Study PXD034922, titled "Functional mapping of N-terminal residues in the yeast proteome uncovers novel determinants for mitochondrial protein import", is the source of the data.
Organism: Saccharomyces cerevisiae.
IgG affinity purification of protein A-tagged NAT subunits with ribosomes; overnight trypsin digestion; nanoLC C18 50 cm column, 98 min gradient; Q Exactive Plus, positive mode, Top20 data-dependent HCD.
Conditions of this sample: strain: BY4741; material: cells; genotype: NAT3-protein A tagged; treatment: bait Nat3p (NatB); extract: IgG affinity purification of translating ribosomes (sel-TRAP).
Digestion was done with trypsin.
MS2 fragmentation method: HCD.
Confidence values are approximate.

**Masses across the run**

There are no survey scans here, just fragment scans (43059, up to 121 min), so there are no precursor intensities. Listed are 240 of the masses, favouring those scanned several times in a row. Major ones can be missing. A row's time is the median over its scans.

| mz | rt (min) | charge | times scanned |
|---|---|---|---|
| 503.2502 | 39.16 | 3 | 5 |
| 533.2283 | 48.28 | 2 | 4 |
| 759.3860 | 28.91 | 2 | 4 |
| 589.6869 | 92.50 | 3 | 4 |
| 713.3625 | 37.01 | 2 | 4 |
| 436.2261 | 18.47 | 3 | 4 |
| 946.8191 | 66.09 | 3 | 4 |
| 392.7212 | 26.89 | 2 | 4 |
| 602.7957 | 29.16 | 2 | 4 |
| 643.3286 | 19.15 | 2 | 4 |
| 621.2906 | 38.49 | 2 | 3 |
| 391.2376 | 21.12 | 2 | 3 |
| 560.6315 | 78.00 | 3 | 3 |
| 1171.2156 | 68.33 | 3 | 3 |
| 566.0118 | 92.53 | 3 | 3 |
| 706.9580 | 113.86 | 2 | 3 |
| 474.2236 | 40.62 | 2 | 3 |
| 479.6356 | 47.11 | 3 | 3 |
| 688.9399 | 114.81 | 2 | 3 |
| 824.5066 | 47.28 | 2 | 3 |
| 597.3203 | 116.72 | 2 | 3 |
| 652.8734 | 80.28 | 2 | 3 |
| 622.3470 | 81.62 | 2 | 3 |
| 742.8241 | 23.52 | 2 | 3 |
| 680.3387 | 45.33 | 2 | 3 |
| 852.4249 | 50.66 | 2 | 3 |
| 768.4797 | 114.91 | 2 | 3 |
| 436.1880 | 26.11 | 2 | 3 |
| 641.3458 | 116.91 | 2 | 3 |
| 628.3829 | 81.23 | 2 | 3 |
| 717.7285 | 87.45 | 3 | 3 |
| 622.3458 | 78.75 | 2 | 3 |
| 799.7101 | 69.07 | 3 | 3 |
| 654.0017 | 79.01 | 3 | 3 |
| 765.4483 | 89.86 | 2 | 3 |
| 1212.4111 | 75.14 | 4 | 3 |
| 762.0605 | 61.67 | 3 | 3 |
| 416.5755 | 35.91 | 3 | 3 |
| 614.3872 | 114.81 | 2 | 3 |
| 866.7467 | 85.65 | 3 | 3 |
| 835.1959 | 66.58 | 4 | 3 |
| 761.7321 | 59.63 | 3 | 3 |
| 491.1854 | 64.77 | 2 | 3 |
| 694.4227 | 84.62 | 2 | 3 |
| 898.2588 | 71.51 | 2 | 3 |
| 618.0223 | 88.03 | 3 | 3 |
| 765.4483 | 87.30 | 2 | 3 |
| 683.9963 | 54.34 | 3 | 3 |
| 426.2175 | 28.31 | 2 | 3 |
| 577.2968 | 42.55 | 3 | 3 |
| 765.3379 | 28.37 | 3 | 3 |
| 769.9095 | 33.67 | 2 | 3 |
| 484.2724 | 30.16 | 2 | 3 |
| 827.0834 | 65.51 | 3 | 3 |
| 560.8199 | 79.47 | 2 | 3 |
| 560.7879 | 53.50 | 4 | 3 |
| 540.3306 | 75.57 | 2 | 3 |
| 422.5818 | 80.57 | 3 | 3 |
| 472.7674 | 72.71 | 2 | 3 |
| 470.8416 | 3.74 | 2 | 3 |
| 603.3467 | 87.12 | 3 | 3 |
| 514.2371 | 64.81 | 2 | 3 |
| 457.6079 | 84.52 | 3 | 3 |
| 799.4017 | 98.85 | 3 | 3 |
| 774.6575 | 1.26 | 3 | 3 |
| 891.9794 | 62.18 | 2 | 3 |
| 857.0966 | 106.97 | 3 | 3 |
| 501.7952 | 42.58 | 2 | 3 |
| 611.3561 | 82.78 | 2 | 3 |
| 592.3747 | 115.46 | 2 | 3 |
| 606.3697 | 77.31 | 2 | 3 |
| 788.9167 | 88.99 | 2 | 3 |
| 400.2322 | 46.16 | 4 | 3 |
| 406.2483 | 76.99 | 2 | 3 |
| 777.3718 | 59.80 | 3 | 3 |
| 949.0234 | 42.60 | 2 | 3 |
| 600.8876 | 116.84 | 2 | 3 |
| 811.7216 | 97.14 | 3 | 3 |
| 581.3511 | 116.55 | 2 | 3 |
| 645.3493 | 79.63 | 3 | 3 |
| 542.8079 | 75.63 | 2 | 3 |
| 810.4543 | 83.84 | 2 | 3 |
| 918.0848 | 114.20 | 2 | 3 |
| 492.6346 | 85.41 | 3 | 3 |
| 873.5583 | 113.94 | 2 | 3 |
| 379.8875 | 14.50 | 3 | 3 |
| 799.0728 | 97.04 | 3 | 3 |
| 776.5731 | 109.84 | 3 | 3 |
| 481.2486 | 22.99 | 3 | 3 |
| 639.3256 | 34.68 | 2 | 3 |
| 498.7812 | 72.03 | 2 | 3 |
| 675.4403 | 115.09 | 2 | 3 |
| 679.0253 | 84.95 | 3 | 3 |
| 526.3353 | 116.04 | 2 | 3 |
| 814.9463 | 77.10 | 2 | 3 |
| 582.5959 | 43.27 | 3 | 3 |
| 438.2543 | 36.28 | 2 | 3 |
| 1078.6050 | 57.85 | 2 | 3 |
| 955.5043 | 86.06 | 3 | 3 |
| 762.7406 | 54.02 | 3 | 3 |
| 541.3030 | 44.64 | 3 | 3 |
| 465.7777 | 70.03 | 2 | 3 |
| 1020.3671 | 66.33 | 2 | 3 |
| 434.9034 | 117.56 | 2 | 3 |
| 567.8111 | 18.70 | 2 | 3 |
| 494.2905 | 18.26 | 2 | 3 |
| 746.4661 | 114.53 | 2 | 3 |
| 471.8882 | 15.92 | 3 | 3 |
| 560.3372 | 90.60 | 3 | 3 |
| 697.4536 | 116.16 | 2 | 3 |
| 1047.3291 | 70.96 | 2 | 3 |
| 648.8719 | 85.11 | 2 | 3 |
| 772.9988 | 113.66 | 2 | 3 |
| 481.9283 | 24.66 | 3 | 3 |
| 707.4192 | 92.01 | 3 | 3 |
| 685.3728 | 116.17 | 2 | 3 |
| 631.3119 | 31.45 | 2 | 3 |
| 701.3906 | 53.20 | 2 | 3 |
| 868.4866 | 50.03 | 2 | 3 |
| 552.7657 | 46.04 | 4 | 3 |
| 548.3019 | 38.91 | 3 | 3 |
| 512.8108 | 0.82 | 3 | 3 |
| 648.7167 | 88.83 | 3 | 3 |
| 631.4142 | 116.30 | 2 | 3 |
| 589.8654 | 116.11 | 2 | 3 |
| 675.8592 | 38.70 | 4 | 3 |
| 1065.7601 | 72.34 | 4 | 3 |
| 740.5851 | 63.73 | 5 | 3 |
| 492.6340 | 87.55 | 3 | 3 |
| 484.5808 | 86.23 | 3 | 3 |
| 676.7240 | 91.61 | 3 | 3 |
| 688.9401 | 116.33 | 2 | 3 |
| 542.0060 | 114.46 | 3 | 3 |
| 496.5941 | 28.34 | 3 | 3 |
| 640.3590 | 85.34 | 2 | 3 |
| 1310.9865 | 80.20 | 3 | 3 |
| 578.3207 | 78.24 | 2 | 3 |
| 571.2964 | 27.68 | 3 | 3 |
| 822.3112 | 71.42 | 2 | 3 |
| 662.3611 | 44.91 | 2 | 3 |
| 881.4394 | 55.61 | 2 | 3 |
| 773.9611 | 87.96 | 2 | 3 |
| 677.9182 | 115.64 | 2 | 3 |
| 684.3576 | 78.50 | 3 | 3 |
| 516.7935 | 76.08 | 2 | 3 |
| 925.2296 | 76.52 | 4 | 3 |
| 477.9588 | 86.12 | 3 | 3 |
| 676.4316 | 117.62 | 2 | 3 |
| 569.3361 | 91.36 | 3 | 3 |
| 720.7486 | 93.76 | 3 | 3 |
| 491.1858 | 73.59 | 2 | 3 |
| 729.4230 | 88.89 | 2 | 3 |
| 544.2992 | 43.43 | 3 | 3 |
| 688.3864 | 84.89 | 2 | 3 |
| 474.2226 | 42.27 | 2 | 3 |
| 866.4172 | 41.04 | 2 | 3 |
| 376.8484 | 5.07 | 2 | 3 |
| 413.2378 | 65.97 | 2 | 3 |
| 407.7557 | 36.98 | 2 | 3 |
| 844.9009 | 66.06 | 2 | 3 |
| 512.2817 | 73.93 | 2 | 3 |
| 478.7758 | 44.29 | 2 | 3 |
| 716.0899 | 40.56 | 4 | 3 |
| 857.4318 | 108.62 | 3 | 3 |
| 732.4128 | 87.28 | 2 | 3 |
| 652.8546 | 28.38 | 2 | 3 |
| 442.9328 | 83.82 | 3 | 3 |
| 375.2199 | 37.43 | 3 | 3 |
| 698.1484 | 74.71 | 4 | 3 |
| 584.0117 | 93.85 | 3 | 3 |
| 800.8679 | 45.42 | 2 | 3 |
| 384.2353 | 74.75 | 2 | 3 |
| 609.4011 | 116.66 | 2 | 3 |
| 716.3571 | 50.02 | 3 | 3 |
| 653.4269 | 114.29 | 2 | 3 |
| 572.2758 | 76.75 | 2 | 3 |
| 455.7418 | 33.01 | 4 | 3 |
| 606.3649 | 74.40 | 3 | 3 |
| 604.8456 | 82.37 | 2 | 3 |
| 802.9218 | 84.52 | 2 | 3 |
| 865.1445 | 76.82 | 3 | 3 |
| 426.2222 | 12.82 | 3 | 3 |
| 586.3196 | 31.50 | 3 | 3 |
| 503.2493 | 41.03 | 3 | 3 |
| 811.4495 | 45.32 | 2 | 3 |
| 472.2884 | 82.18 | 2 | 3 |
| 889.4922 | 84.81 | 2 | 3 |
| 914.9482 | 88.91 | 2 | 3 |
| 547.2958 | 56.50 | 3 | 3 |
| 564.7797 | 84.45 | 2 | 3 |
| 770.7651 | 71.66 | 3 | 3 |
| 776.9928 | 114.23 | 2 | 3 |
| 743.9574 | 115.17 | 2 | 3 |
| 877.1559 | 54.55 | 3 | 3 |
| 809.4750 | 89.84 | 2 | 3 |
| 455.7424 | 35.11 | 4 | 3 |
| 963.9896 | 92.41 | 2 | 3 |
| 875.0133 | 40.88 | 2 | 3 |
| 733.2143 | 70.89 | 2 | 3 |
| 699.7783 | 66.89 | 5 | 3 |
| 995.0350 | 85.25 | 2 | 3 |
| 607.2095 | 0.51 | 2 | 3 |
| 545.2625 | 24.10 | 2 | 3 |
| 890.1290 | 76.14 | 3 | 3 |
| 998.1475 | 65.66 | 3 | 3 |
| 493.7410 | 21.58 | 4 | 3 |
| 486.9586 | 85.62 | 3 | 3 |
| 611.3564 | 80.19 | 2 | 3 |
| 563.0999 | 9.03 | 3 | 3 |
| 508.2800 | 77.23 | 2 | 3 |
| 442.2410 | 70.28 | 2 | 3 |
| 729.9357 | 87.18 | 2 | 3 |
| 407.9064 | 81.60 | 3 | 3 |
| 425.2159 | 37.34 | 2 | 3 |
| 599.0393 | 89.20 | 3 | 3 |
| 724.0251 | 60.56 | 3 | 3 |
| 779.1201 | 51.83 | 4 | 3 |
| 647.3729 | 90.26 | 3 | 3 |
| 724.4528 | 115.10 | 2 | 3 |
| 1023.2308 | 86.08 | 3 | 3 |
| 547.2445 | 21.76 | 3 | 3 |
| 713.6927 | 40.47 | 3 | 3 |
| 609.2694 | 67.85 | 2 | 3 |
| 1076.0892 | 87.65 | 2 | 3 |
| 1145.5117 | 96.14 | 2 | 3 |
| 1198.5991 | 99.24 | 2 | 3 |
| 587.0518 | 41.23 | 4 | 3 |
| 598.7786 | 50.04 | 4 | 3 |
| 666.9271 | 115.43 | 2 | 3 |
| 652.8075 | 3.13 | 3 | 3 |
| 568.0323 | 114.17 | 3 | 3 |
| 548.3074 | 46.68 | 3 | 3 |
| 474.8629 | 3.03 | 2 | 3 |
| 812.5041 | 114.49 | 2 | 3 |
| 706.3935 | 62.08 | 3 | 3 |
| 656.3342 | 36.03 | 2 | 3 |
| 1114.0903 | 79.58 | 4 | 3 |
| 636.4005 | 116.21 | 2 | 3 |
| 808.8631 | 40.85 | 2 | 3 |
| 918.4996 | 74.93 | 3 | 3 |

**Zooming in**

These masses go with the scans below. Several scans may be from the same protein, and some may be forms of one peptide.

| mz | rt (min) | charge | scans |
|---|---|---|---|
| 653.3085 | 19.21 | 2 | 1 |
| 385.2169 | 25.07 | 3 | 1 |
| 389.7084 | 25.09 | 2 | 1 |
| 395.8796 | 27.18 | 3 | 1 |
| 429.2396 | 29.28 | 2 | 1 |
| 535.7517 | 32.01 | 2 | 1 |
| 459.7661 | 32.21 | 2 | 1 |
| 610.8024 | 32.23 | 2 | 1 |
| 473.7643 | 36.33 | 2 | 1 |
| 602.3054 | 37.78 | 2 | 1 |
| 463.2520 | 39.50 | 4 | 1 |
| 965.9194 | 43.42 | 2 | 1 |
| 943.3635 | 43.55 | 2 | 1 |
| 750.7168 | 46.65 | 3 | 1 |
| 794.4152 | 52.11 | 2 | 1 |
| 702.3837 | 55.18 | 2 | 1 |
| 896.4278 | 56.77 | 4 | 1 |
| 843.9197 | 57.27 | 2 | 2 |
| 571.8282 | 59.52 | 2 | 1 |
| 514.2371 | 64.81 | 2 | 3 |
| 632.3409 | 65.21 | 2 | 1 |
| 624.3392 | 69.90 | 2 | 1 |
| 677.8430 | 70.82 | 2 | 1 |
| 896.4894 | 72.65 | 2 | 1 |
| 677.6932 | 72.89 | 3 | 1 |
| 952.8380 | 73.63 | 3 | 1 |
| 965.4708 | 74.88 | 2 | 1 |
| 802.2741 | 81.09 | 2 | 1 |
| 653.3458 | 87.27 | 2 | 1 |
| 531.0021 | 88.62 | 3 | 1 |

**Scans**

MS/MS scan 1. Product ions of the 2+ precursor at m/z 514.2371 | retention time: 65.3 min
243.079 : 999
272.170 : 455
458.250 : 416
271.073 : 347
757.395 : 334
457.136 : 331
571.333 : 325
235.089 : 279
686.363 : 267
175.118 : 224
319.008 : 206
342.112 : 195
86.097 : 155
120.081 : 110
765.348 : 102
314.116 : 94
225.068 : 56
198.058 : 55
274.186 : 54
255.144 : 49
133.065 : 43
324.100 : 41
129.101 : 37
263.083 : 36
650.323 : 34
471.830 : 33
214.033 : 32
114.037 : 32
Annotation: none made
Ranked matches: not identified

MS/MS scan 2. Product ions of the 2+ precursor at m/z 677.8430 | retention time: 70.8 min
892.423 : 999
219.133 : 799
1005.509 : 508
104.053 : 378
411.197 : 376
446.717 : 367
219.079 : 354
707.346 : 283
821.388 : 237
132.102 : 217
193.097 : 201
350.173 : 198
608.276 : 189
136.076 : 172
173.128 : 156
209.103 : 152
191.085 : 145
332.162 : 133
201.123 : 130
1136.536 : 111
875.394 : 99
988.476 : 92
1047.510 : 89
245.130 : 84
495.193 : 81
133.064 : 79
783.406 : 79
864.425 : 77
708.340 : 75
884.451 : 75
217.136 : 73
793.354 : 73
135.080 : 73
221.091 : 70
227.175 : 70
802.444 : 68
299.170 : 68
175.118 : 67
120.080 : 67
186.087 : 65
Annotation: {"imm(M)": 104.053, "y1": 132.102, "int NA": 186.087, "int MS-CO": 191.085, "y2-H2O": 201.123, "b2": 209.103, "int IM-CO": 217.136, "int MS": 219.079, "y2": 219.133, "int IM": 245.130, "int NAI": 299.170, "y3-H2O": 332.162, "y3": 350.173, "b8++": 411.197, "b9++": 446.717, "b5": 495.193, "b6": 608.276, "b7": 707.346, "b8": 821.388, "a9": 864.425, "b9-NH3": 875.394, "b9": 892.423, "b10-NH3": 988.476, "b10": 1005.509}
Ranked matches:
  AHNGDLVNAIMSL (99%)
Protein: Nascent polypeptide-associated complex subunit alpha (EGD2, P38879)

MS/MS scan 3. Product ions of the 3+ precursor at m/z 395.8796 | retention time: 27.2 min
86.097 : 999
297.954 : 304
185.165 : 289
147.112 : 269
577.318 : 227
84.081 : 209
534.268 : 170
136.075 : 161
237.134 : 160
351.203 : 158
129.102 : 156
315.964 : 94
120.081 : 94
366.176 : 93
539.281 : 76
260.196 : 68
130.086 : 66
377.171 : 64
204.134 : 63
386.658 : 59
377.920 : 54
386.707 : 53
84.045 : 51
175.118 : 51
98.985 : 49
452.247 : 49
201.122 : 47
Annotation: {"imm(E-H2O)": 84.045, "imm(K-NH3)": 84.081, "imm(L/I)": 86.097, "imm(F)": 120.081, "y1-H2O": 129.102, "y1-NH3": 130.086, "y1": 147.112, "int IS": 201.122, "y2": 204.134, "b2": 237.134, "y3": 351.203, "b3": 366.176, "y4": 452.247, "b5": 534.268, "y5": 539.281}
Ranked matches:
  VHEPAISTFGK (99%)
Protein: Membrane-anchored lipid-binding protein YSP2 (YSP2, Q06681)

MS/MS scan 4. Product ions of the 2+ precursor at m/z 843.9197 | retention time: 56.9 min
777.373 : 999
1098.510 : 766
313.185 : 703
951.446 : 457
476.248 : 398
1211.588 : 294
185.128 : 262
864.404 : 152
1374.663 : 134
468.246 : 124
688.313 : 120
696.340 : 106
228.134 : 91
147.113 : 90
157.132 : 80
Annotation: {"y1": 147.113, "a2": 157.132, "b2": 185.128, "b3": 313.185, "y4": 468.246, "b4": 476.248, "y7": 777.373, "y8": 864.404, "y9": 951.446, "y10": 1098.510, "y11": 1211.588, "y12": 1374.663}
Ranked matches:
  ALQYIFSSPPDYGTK (99%)
Protein: GTPase-activating protein SAC7 (SAC7, P17121)

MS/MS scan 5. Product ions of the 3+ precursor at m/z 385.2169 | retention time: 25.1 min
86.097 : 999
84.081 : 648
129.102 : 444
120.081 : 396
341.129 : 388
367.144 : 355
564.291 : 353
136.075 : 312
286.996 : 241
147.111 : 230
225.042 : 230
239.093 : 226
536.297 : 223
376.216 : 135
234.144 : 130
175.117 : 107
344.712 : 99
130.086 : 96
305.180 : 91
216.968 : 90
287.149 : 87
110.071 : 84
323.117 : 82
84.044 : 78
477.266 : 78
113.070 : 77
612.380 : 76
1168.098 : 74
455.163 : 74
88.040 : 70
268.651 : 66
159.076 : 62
Annotation: {"imm(K-NH3)": 84.081, "imm(L/I)": 86.097, "imm(F)": 120.081, "y1-H2O": 129.102, "y1-NH3": 130.086, "imm(Y)": 136.075, "y1": 147.111, "int AS": 159.076, "y2": 234.144, "b2-NH3": 287.149, "y3": 305.180, "y4": 376.216, "y5": 477.266, "a4": 536.297, "b4": 564.291}
Ranked matches:
  FRPYLTAASK (99%)
Protein: Putative methyltransferase YMR310C (YMR310C, Q04867)

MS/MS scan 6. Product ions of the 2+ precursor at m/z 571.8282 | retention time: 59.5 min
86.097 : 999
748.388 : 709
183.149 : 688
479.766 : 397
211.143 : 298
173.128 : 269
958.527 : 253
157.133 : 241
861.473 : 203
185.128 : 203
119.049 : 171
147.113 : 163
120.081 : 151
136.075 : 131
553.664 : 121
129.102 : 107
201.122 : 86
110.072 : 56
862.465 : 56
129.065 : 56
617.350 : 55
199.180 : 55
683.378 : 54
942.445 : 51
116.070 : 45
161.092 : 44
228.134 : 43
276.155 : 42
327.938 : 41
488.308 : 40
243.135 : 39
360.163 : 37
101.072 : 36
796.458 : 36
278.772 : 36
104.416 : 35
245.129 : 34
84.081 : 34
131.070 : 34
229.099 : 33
Annotation: {"imm(K-NH3)": 84.081, "imm(L/I)": 86.097, "y1-H2O": 129.102, "y1": 147.113, "a2": 157.133, "int PI-CO": 183.149, "b2": 185.128, "int PI": 211.143, "int LE": 243.135, "int IM": 245.129, "y2": 276.155, "y8++": 479.766, "y4": 488.308, "y5": 617.350, "int PIMEVL": 683.378, "y6": 748.388, "y7": 861.473, "y8": 958.527}
Ranked matches:
  LAPIMEVLEK (99%)
Protein: Pre-mRNA-splicing factor NTC20 (NTC20, P38302)

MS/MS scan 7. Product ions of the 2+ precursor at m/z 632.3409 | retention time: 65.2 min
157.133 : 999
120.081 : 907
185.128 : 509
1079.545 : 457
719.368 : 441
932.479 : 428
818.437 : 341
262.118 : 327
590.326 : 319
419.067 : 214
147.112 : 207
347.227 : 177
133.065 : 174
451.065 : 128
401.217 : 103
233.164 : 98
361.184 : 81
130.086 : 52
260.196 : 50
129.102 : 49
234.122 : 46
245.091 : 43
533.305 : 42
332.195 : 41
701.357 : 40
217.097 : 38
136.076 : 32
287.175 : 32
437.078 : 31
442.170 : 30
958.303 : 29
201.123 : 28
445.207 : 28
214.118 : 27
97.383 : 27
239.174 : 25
Annotation: {"imm(F)": 120.081, "y1-H2O": 129.102, "y1-NH3": 130.086, "y1": 147.112, "a2": 157.133, "b2": 185.128, "int SI": 201.123, "int NV": 214.118, "int FN-CO": 234.122, "y2": 260.196, "int FN": 262.118, "b3": 332.195, "y3": 347.227, "int FNV": 361.184, "y4": 533.305, "y5": 590.326, "y6-H2O": 701.357, "y6": 719.368, "y7": 818.437, "y8": 932.479, "y9": 1079.545}
Ranked matches:
  ALFNVEGWSIK (99%)
Protein: 25S rRNA (adenine(645)-N(1))-methyltransferase (RRP8, P38961)

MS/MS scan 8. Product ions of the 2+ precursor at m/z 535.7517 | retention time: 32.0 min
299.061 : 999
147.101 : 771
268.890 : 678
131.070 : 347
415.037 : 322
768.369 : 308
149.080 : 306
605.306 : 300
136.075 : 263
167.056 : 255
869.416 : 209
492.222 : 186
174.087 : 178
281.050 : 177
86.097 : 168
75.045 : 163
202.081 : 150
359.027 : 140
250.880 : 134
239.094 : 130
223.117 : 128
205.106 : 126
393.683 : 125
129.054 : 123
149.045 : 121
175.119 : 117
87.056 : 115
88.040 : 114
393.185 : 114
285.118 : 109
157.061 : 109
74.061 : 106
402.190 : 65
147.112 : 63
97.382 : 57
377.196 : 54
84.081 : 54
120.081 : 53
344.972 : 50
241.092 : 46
Annotation: {"imm(T)": 74.061, "imm(L/I)": 86.097, "a1": 87.056, "imm(D)": 88.040, "imm(Y)": 136.075, "a2": 174.087, "y1": 175.119, "b2": 202.081, "b3-H2O": 285.118, "y3": 377.196, "y4": 492.222, "y5": 605.306, "y6": 768.369, "y7": 869.416}
Ranked matches:
  NSTYIDMAR (99%)
Protein: Membrane-anchored lipid-binding protein YSP2 (YSP2, Q06681)

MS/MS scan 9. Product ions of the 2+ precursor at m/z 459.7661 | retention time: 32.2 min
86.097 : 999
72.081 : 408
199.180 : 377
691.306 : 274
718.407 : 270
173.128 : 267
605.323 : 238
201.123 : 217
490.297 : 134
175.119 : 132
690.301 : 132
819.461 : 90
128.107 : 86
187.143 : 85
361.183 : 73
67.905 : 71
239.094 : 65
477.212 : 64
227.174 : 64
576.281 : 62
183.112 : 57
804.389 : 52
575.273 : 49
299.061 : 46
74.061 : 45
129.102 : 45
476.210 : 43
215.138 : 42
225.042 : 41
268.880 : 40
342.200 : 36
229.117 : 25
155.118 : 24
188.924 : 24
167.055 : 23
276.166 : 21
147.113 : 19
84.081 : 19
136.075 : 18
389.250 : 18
Annotation: {"imm(V)": 72.081, "imm(T)": 74.061, "imm(L/I)": 86.097, "a2": 173.128, "y1": 175.119, "b2-H2O": 183.112, "int TI-CO": 187.143, "b2": 201.123, "int TI": 215.138, "int ID": 229.117, "y2": 276.166, "y3": 389.250, "y4": 490.297, "y5": 605.323, "y6": 718.407, "y7": 819.461}
Ranked matches:
  VTIDTITR (99%)
Protein: Putative methyltransferase YMR310C (YMR310C, Q04867)
Likely interfering peptide: LLDVDADR (2+), giving b2 227.174, b3 342.200, y3 361.183, y4 476.210, y5 575.273, y6 690.301

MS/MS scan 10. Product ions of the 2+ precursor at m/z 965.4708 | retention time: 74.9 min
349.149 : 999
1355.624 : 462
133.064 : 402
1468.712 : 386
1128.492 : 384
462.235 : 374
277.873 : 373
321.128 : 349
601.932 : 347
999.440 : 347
Annotation: {"b3": 349.149, "b4": 462.235, "y8": 999.440, "y9": 1128.492, "y11": 1355.624, "y12": 1468.712}
Ranked matches:
  NSFILNLEMLNDSYTR (90%)
Protein: Myosin-4 (MYO4, P32492)

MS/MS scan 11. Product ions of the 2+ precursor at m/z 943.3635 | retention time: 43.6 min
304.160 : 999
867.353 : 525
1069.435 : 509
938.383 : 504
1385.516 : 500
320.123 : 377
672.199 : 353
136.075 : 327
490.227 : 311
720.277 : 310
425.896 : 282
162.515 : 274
Annotation: {"imm(Y)": 136.075, "y2": 304.160, "b3-H2O": 320.123, "y4": 490.227, "y6": 720.277, "y7": 867.353, "y8": 938.383, "y9": 1069.435, "y12": 1385.516}
Ranked matches:
  YSSYSNDMAFDDADER (90%)
Protein: Membrane-anchored lipid-binding protein YSP2 (YSP2, Q06681)

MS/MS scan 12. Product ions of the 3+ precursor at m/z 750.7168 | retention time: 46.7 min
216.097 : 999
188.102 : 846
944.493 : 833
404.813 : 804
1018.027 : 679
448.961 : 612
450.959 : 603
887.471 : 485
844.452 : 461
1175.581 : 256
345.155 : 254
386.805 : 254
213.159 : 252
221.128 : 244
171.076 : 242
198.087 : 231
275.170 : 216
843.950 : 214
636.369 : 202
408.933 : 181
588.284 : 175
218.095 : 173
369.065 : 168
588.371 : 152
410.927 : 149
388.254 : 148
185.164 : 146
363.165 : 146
Annotation: {"int VL-CO": 185.164, "a2": 188.102, "b2-H2O": 198.087, "int VL": 213.159, "b2": 216.097, "y2": 275.170, "b3-H2O": 345.155, "b3": 363.165, "y3": 388.254, "y5": 588.371, "y15++": 843.950, "y16++": 887.471, "y17++": 944.493, "y18++": 1018.027}
Ranked matches:
  NTFNSSSSENERPVLSILQK (90%)
Protein: Membrane-anchored lipid-binding protein YSP2 (YSP2, Q06681)

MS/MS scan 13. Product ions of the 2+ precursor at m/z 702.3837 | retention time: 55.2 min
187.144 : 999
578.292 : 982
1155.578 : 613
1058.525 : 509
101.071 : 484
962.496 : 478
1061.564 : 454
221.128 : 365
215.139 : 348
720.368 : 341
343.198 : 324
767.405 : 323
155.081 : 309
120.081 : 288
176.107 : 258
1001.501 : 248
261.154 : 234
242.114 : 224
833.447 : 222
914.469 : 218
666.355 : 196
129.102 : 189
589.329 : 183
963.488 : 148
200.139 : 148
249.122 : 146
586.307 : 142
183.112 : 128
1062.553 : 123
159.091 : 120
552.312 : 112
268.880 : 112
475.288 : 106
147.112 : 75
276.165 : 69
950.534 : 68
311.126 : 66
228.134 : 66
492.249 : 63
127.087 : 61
Annotation: {"imm(Q)": 101.071, "y1-H2O": 129.102, "y1": 147.112, "a2": 187.144, "b2": 215.139, "y2": 261.154, "b3": 343.198, "y4": 475.288, "y10-H2O++": 586.307, "y5": 589.329, "y6": 720.368, "y7": 833.447, "y8": 962.496, "y9": 1061.564}
Ranked matches:
  TLQVEIMNTLNK (99%)
Protein: Myosin-4 (MYO4, P32492)

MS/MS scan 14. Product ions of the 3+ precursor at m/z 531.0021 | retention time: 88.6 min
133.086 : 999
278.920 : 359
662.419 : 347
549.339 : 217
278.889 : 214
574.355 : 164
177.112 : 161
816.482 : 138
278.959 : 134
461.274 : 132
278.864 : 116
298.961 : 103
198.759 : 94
Annotation: {"y4": 461.274, "b5": 549.339, "y5": 574.355, "b6": 662.419, "y7": 816.482}
Ranked matches:
  IPPLQLIEIISNLK (90%)
Protein: Protein PTI1 (PTI1, P39927)

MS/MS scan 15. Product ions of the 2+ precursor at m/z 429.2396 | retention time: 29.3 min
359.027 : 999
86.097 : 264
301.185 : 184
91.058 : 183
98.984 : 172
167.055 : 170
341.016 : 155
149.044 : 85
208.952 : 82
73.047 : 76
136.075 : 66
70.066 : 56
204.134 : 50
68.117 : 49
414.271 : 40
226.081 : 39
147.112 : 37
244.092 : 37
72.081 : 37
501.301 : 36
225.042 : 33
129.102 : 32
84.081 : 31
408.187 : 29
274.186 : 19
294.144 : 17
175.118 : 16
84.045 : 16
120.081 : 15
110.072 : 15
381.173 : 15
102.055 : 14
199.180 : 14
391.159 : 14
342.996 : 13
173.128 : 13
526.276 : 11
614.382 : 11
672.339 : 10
Annotation: {"imm(P)": 70.066, "imm(E-H2O)": 84.045, "imm(K-NH3)": 84.081, "imm(L/I)": 86.097, "a1": 102.055, "y1-H2O": 129.102, "y1": 147.112, "y2": 204.134, "b2-H2O": 226.081, "b2": 244.092, "y3": 301.185, "y4": 414.271, "y5": 501.301, "y6": 614.382}
Ranked matches:
  ENLSLPGK (99%)
Protein: Myosin-4 (MYO4, P32492)

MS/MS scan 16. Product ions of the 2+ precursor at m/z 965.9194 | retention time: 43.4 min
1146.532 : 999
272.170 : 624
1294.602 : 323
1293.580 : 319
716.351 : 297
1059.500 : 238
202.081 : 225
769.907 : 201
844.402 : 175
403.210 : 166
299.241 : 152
Annotation: {"b2": 202.081, "y2": 272.170, "y3": 403.210, "y6": 716.351, "y7": 844.402, "y9": 1059.500, "y10": 1146.532, "y11": 1293.580}
Ranked matches:
  NSSSDFFSTNQGQQMPR (99%)
Protein: Membrane-anchored lipid-binding protein YSP2 (YSP2, Q06681)

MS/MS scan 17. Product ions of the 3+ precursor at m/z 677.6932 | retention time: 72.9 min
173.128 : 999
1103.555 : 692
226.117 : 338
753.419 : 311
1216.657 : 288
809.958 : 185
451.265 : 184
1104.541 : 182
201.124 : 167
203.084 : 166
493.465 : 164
Annotation: {"a2": 173.128, "b2": 201.124, "int MA": 203.084, "y3": 451.265, "y9": 1103.555, "y10": 1216.657}
Ranked matches:
  SLGELMAIINSTNVHYIR (60%)
Protein: Myosin-4 (MYO4, P32492), if the peptide is right

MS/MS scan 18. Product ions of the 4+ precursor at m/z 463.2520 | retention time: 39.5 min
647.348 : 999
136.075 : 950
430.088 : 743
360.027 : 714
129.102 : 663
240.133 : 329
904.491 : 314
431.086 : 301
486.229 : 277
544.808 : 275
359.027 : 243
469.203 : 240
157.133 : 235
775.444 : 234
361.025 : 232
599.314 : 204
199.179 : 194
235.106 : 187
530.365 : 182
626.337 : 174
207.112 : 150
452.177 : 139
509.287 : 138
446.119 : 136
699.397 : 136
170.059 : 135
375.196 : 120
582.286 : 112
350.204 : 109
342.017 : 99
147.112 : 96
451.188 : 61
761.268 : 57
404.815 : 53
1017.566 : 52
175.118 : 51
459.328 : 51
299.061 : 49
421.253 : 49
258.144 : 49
Annotation: {"imm(Y)": 136.075, "y1": 175.118, "b4-NH3++": 235.106, "int EK-H2O": 240.133, "int EK": 258.144, "y3": 421.253, "b4-NH3": 469.203, "b4": 486.229, "y8++": 509.287, "y9++": 544.808, "b5-NH3": 582.286, "b5": 599.314, "y10++": 626.337, "y5": 647.348, "y6": 775.444, "y7": 904.491, "y8": 1017.566}
Ranked matches:
  KDNQIYAIEKPEVFR (99%)
Protein: Nascent polypeptide-associated complex subunit alpha (EGD2, P38879)

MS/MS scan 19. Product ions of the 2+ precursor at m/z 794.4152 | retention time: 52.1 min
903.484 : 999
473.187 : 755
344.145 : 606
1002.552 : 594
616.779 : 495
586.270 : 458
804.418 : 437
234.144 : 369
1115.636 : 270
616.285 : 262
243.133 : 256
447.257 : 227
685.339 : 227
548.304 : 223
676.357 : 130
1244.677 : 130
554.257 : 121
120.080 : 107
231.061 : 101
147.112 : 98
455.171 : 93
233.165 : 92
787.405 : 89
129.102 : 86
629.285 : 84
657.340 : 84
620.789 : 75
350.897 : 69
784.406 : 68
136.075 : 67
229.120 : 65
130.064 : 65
Annotation: {"y1-H2O": 129.102, "y1": 147.112, "int DI": 229.120, "b2": 231.061, "y2": 234.144, "int IE": 243.133, "b3": 344.145, "y4": 447.257, "b4-H2O": 455.171, "b4": 473.187, "y5": 548.304, "b5": 586.270, "a6": 657.340, "y6": 676.357, "b6": 685.339, "b7": 784.406, "y7": 804.418, "y8": 903.484, "y9": 1002.552, "y10": 1115.636, "y11": 1244.677}
Ranked matches:
  DDIELVVQQTNVSK (99%)
Protein: Nascent polypeptide-associated complex subunit alpha (EGD2, P38879)

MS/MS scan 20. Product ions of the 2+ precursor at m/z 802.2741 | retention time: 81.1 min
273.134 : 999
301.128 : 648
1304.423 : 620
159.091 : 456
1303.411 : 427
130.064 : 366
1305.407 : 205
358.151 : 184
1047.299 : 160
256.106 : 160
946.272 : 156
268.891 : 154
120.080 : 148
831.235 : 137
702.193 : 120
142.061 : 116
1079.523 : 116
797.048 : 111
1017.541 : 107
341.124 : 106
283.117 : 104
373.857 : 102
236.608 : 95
Annotation: none made
Ranked matches: no peptide assigned

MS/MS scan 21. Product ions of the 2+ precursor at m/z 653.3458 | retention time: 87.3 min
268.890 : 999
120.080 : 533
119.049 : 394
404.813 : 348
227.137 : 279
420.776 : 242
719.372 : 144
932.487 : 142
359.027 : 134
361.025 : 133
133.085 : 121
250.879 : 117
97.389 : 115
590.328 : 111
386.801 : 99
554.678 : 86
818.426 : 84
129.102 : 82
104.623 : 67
Against scan 7, the neutral mass is about 42.01 Da heavier. Recurring here: that scan's y5, y6, y7 and y8. Shifted by that mass: scan 7's b2 to 227.137.
Annotation: {"imm(F)": 120.080, "y1-H2O": 129.102, "b2": 227.137, "y5": 590.328, "y6": 719.372, "y7": 818.426, "y8": 932.487}
Ranked matches:
  [+42.0106]-ALFNVEGWSIK (99%)
Protein: 25S rRNA (adenine(645)-N(1))-methyltransferase (RRP8, P38961)

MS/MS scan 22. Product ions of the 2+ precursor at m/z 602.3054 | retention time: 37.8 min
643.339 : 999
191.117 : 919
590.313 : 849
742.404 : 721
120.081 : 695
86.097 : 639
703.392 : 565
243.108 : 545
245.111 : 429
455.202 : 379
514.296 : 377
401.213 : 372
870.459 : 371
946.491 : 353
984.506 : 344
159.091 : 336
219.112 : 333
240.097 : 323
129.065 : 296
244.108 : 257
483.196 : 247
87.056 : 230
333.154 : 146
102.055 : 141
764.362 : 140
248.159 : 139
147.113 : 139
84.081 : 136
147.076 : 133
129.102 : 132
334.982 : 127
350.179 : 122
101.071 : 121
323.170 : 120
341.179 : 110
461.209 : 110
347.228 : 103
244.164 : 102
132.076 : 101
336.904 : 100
Annotation: {"imm(K-NH3)": 84.081, "imm(L/I)": 86.097, "imm(Q)": 101.071, "a1": 102.055, "y1-H2O": 129.102, "y1": 147.113, "imm(W)": 159.091, "b2-H2O": 240.097, "y2": 248.159, "y3": 347.228, "b4-H2O": 483.196, "y6": 590.313, "y7": 703.392, "y9": 946.491}
Ranked matches:
  EQGWIGGEVTK (99%)
Protein: Myosin-4 (MYO4, P32492)

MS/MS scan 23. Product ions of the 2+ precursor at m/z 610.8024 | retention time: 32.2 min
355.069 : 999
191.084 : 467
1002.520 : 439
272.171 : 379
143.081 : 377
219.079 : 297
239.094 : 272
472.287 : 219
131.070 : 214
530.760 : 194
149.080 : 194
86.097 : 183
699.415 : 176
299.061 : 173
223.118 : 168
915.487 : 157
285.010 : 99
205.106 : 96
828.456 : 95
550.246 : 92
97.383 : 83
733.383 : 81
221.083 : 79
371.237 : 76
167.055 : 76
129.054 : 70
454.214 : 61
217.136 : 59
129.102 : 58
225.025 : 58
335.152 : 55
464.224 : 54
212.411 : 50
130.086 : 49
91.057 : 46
Annotation: {"imm(L/I)": 86.097, "a2": 191.084, "b2": 219.079, "y2": 272.171, "y3": 371.237, "y4": 472.287, "y6": 699.415, "y7": 828.456, "y8": 915.487, "y9": 1002.520}
Ranked matches:
  SMSSENITVPR (99%)
Protein: GTPase-activating protein SAC7 (SAC7, P17121)

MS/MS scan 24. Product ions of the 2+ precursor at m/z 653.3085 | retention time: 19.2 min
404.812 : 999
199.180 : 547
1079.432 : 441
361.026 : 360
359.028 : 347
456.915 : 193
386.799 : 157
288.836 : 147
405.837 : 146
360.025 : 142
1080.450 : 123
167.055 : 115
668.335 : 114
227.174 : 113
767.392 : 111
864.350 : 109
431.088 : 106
Annotation: {"a2": 199.180, "b2": 227.174, "b6-NH3": 668.335, "y8": 864.350, "y10": 1079.432}
Ranked matches:
  ILSQNEGGNDMK (60%)
Protein: Inner kinetochore subunit MHF2 (MHF2, Q3E829), if the peptide is right

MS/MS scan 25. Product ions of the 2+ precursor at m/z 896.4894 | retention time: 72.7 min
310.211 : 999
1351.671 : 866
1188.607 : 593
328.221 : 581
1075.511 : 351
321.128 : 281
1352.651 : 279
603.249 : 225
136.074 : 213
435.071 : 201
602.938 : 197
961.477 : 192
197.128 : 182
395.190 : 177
Annotation: {"imm(Y)": 136.074, "b2-H2O": 197.128, "b3-H2O": 310.211, "b3": 328.221, "y8": 961.477, "y9": 1075.511, "y10": 1188.607, "y11": 1351.671}
Ranked matches:
  LTLIYLNDLENETLK (90%)
Protein: Myosin-4 (MYO4, P32492)

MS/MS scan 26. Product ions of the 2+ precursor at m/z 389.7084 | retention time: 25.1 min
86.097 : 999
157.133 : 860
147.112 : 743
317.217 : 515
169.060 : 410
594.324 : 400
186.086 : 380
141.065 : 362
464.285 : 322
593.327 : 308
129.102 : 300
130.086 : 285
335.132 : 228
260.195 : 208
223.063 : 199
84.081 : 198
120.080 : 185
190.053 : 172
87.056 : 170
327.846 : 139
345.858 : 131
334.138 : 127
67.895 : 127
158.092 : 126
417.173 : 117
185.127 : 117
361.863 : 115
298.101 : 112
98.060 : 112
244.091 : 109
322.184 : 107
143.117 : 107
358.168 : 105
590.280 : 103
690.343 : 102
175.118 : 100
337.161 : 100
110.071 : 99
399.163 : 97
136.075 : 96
Annotation: {"imm(K-NH3)": 84.081, "imm(L/I)": 86.097, "imm(N)": 87.056, "imm(F)": 120.080, "y1-H2O": 129.102, "y1-NH3": 130.086, "y1": 147.112, "a2": 158.092, "b2-NH3": 169.060, "b2": 186.086, "int NE": 244.091, "y2": 260.195, "b3-NH3": 298.101, "y3": 317.217, "int EFG": 334.138, "y4": 464.285, "y5": 593.327, "y6-NH3": 690.343}
Ranked matches:
  ANEFGIK (99%)
Protein: Prohibitin-1 (PHB1, P40961)

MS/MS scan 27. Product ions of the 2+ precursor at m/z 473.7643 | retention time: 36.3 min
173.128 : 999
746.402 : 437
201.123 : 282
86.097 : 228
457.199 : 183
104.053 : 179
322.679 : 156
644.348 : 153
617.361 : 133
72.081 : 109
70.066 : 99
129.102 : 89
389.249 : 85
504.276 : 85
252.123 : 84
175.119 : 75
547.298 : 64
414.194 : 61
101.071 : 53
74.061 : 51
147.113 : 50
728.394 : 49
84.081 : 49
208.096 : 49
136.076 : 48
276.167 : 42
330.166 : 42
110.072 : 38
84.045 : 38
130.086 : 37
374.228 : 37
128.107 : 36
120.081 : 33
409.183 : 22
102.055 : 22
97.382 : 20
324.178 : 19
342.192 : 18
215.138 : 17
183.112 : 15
Annotation: {"imm(V)": 72.081, "a1": 74.061, "imm(E-H2O)": 84.045, "imm(L/I)": 86.097, "imm(E)": 102.055, "a2": 173.128, "y1": 175.119, "b2-H2O": 183.112, "b2": 201.123, "int IT": 215.138, "y2": 276.167, "b3": 330.166, "y3": 389.249, "y4": 504.276, "y5": 617.361, "y6-H2O": 728.394, "y6": 746.402}
Ranked matches:
  TVEIDITR (99%)
Protein: Cell division control protein 12 (CDC12, P32468)

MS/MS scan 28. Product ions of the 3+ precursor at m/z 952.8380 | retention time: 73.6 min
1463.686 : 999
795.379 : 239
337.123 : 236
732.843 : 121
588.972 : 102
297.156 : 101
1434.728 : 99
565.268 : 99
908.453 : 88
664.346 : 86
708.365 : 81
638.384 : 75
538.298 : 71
Annotation: {"int PAQ": 297.156, "int PAQIQ": 538.298, "y4": 565.268, "b6-H2O": 638.384, "y5": 664.346, "y6": 795.379, "y7": 908.453, "y12": 1463.686}
Ranked matches:
  QVLTLTPAQIQSLPSDQQLMVENFR (60%)
Protein: Protein PTI1 (PTI1, P39927), if the peptide is right

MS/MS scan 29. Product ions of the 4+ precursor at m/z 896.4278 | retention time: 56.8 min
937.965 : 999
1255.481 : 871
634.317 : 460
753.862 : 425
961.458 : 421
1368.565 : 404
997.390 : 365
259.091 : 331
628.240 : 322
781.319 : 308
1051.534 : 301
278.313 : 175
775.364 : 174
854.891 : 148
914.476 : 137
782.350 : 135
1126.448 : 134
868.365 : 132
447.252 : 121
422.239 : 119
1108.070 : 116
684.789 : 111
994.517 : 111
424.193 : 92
Annotation: {"int EE": 259.091, "y3": 422.239, "b4": 424.193, "b11++": 628.240, "y5": 634.317, "b12++": 684.789, "y13++": 753.862, "b7": 781.319, "b15++": 854.891, "b8": 868.365, "y17++": 937.965, "y8": 961.458, "y18++": 994.517, "b9": 997.390, "y19++": 1051.534, "y20++": 1108.070, "b10": 1126.448, "b11": 1255.481, "b12": 1368.565}
Ranked matches:
  HQASNNESEEEIINLPTIGPPVHDPTEPDFQK (90%)
Protein: Membrane-anchored lipid-binding protein YSP2 (YSP2, Q06681)

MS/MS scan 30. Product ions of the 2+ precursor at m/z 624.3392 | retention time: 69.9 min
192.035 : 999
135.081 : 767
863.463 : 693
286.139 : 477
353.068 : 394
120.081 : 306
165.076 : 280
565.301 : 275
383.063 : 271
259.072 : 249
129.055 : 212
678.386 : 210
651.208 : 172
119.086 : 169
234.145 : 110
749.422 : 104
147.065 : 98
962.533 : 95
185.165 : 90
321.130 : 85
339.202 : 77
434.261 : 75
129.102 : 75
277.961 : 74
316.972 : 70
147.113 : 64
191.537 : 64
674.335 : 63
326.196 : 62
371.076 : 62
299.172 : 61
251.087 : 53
Annotation: {"y1-H2O": 129.102, "y1": 147.113, "y2": 234.145, "b3": 286.139, "int NAI": 299.172, "y4": 434.261, "y5": 565.301, "y6": 678.386, "y7": 749.422, "y8": 863.463, "y9": 962.533}
Ranked matches:
  GDLVNAIMSLSK (99%)
Protein: Nascent polypeptide-associated complex subunit alpha (EGD2, P38879)

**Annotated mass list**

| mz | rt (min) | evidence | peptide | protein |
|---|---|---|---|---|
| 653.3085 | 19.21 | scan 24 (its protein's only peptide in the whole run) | ILSQNEGGNDMK (uncertain) | MHF2, if the peptide is right (rests on one peptide) |
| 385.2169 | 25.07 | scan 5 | FRPYLTAASK | YMR310C |
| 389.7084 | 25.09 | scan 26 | ANEFGIK | PHB1 |
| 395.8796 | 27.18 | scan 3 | VHEPAISTFGK | YSP2 |
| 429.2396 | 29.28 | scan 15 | ENLSLPGK | MYO4 |
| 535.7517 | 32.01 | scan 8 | NSTYIDMAR | YSP2 |
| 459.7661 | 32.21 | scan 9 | VTIDTITR | YMR310C |
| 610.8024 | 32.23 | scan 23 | SMSSENITVPR | SAC7 |
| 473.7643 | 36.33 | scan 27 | TVEIDITR | CDC12 |
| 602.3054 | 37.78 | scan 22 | EQGWIGGEVTK | MYO4 |
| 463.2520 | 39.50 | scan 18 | KDNQIYAIEKPEVFR | EGD2 |
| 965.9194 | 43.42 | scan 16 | NSSSDFFSTNQGQQMPR | YSP2 |
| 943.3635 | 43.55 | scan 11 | YSSYSNDMAFDDADER | YSP2 |
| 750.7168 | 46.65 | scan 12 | NTFNSSSSENERPVLSILQK | YSP2 |
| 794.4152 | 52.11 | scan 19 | DDIELVVQQTNVSK | EGD2 |
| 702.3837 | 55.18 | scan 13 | TLQVEIMNTLNK | MYO4 |
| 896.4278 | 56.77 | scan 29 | HQASNNESEEEIINLPTIGPPVHDPTEPDFQK | YSP2 |
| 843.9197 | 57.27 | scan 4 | ALQYIFSSPPDYGTK | SAC7 |
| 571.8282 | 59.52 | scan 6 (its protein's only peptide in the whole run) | LAPIMEVLEK | NTC20 (rests on one peptide) |
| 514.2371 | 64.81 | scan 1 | no label | - |
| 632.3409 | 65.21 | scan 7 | ALFNVEGWSIK | RRP8 |
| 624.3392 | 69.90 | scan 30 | GDLVNAIMSLSK | EGD2 |
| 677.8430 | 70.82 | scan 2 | AHNGDLVNAIMSL | EGD2 |
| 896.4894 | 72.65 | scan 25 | LTLIYLNDLENETLK | MYO4 |
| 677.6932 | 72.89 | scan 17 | SLGELMAIINSTNVHYIR (uncertain) | MYO4, if the peptide is right |
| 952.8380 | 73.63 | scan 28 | QVLTLTPAQIQSLPSDQQLMVENFR (uncertain) | PTI1, if the peptide is right |
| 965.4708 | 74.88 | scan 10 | NSFILNLEMLNDSYTR | MYO4 |
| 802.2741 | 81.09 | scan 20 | no label | - |
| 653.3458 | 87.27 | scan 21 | [+42.0106]-ALFNVEGWSIK | RRP8 |
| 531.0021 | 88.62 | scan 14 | IPPLQLIEIISNLK | PTI1 |

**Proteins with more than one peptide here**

- Scans 2, 18, 19 and 30: 4 peptides of Nascent polypeptide-associated complex subunit alpha (EGD2, P38879). These scans cover residues 43-57, 138-151 and 160-174 of its 174 residues.
- Scans 3, 8, 11, 12, 16 and 29: 6 peptides of Membrane-anchored lipid-binding protein YSP2 (YSP2, Q06681). These scans cover residues 182-201, 423-433, 493-501, 541-556, 595-611 and 1025-1056 of its 1438 residues.
- Scans 4 and 23: 2 peptides of GTPase-activating protein SAC7 (SAC7, P17121). These scans cover residues 35-45 and 183-197 of its 654 residues.
- Scans 5 and 9: 2 peptides of Putative methyltransferase YMR310C (YMR310C, Q04867). These scans cover residues 101-110 and 179-186 of its 317 residues.
- Scans 10, 13, 15, 22 and 25: 5 peptides of Myosin-4 (MYO4, P32492). These scans cover residues 15-25, 948-963, 999-1010, 1218-1232 and 1420-1427 of its 1471 residues. Scan 17 may belong here too.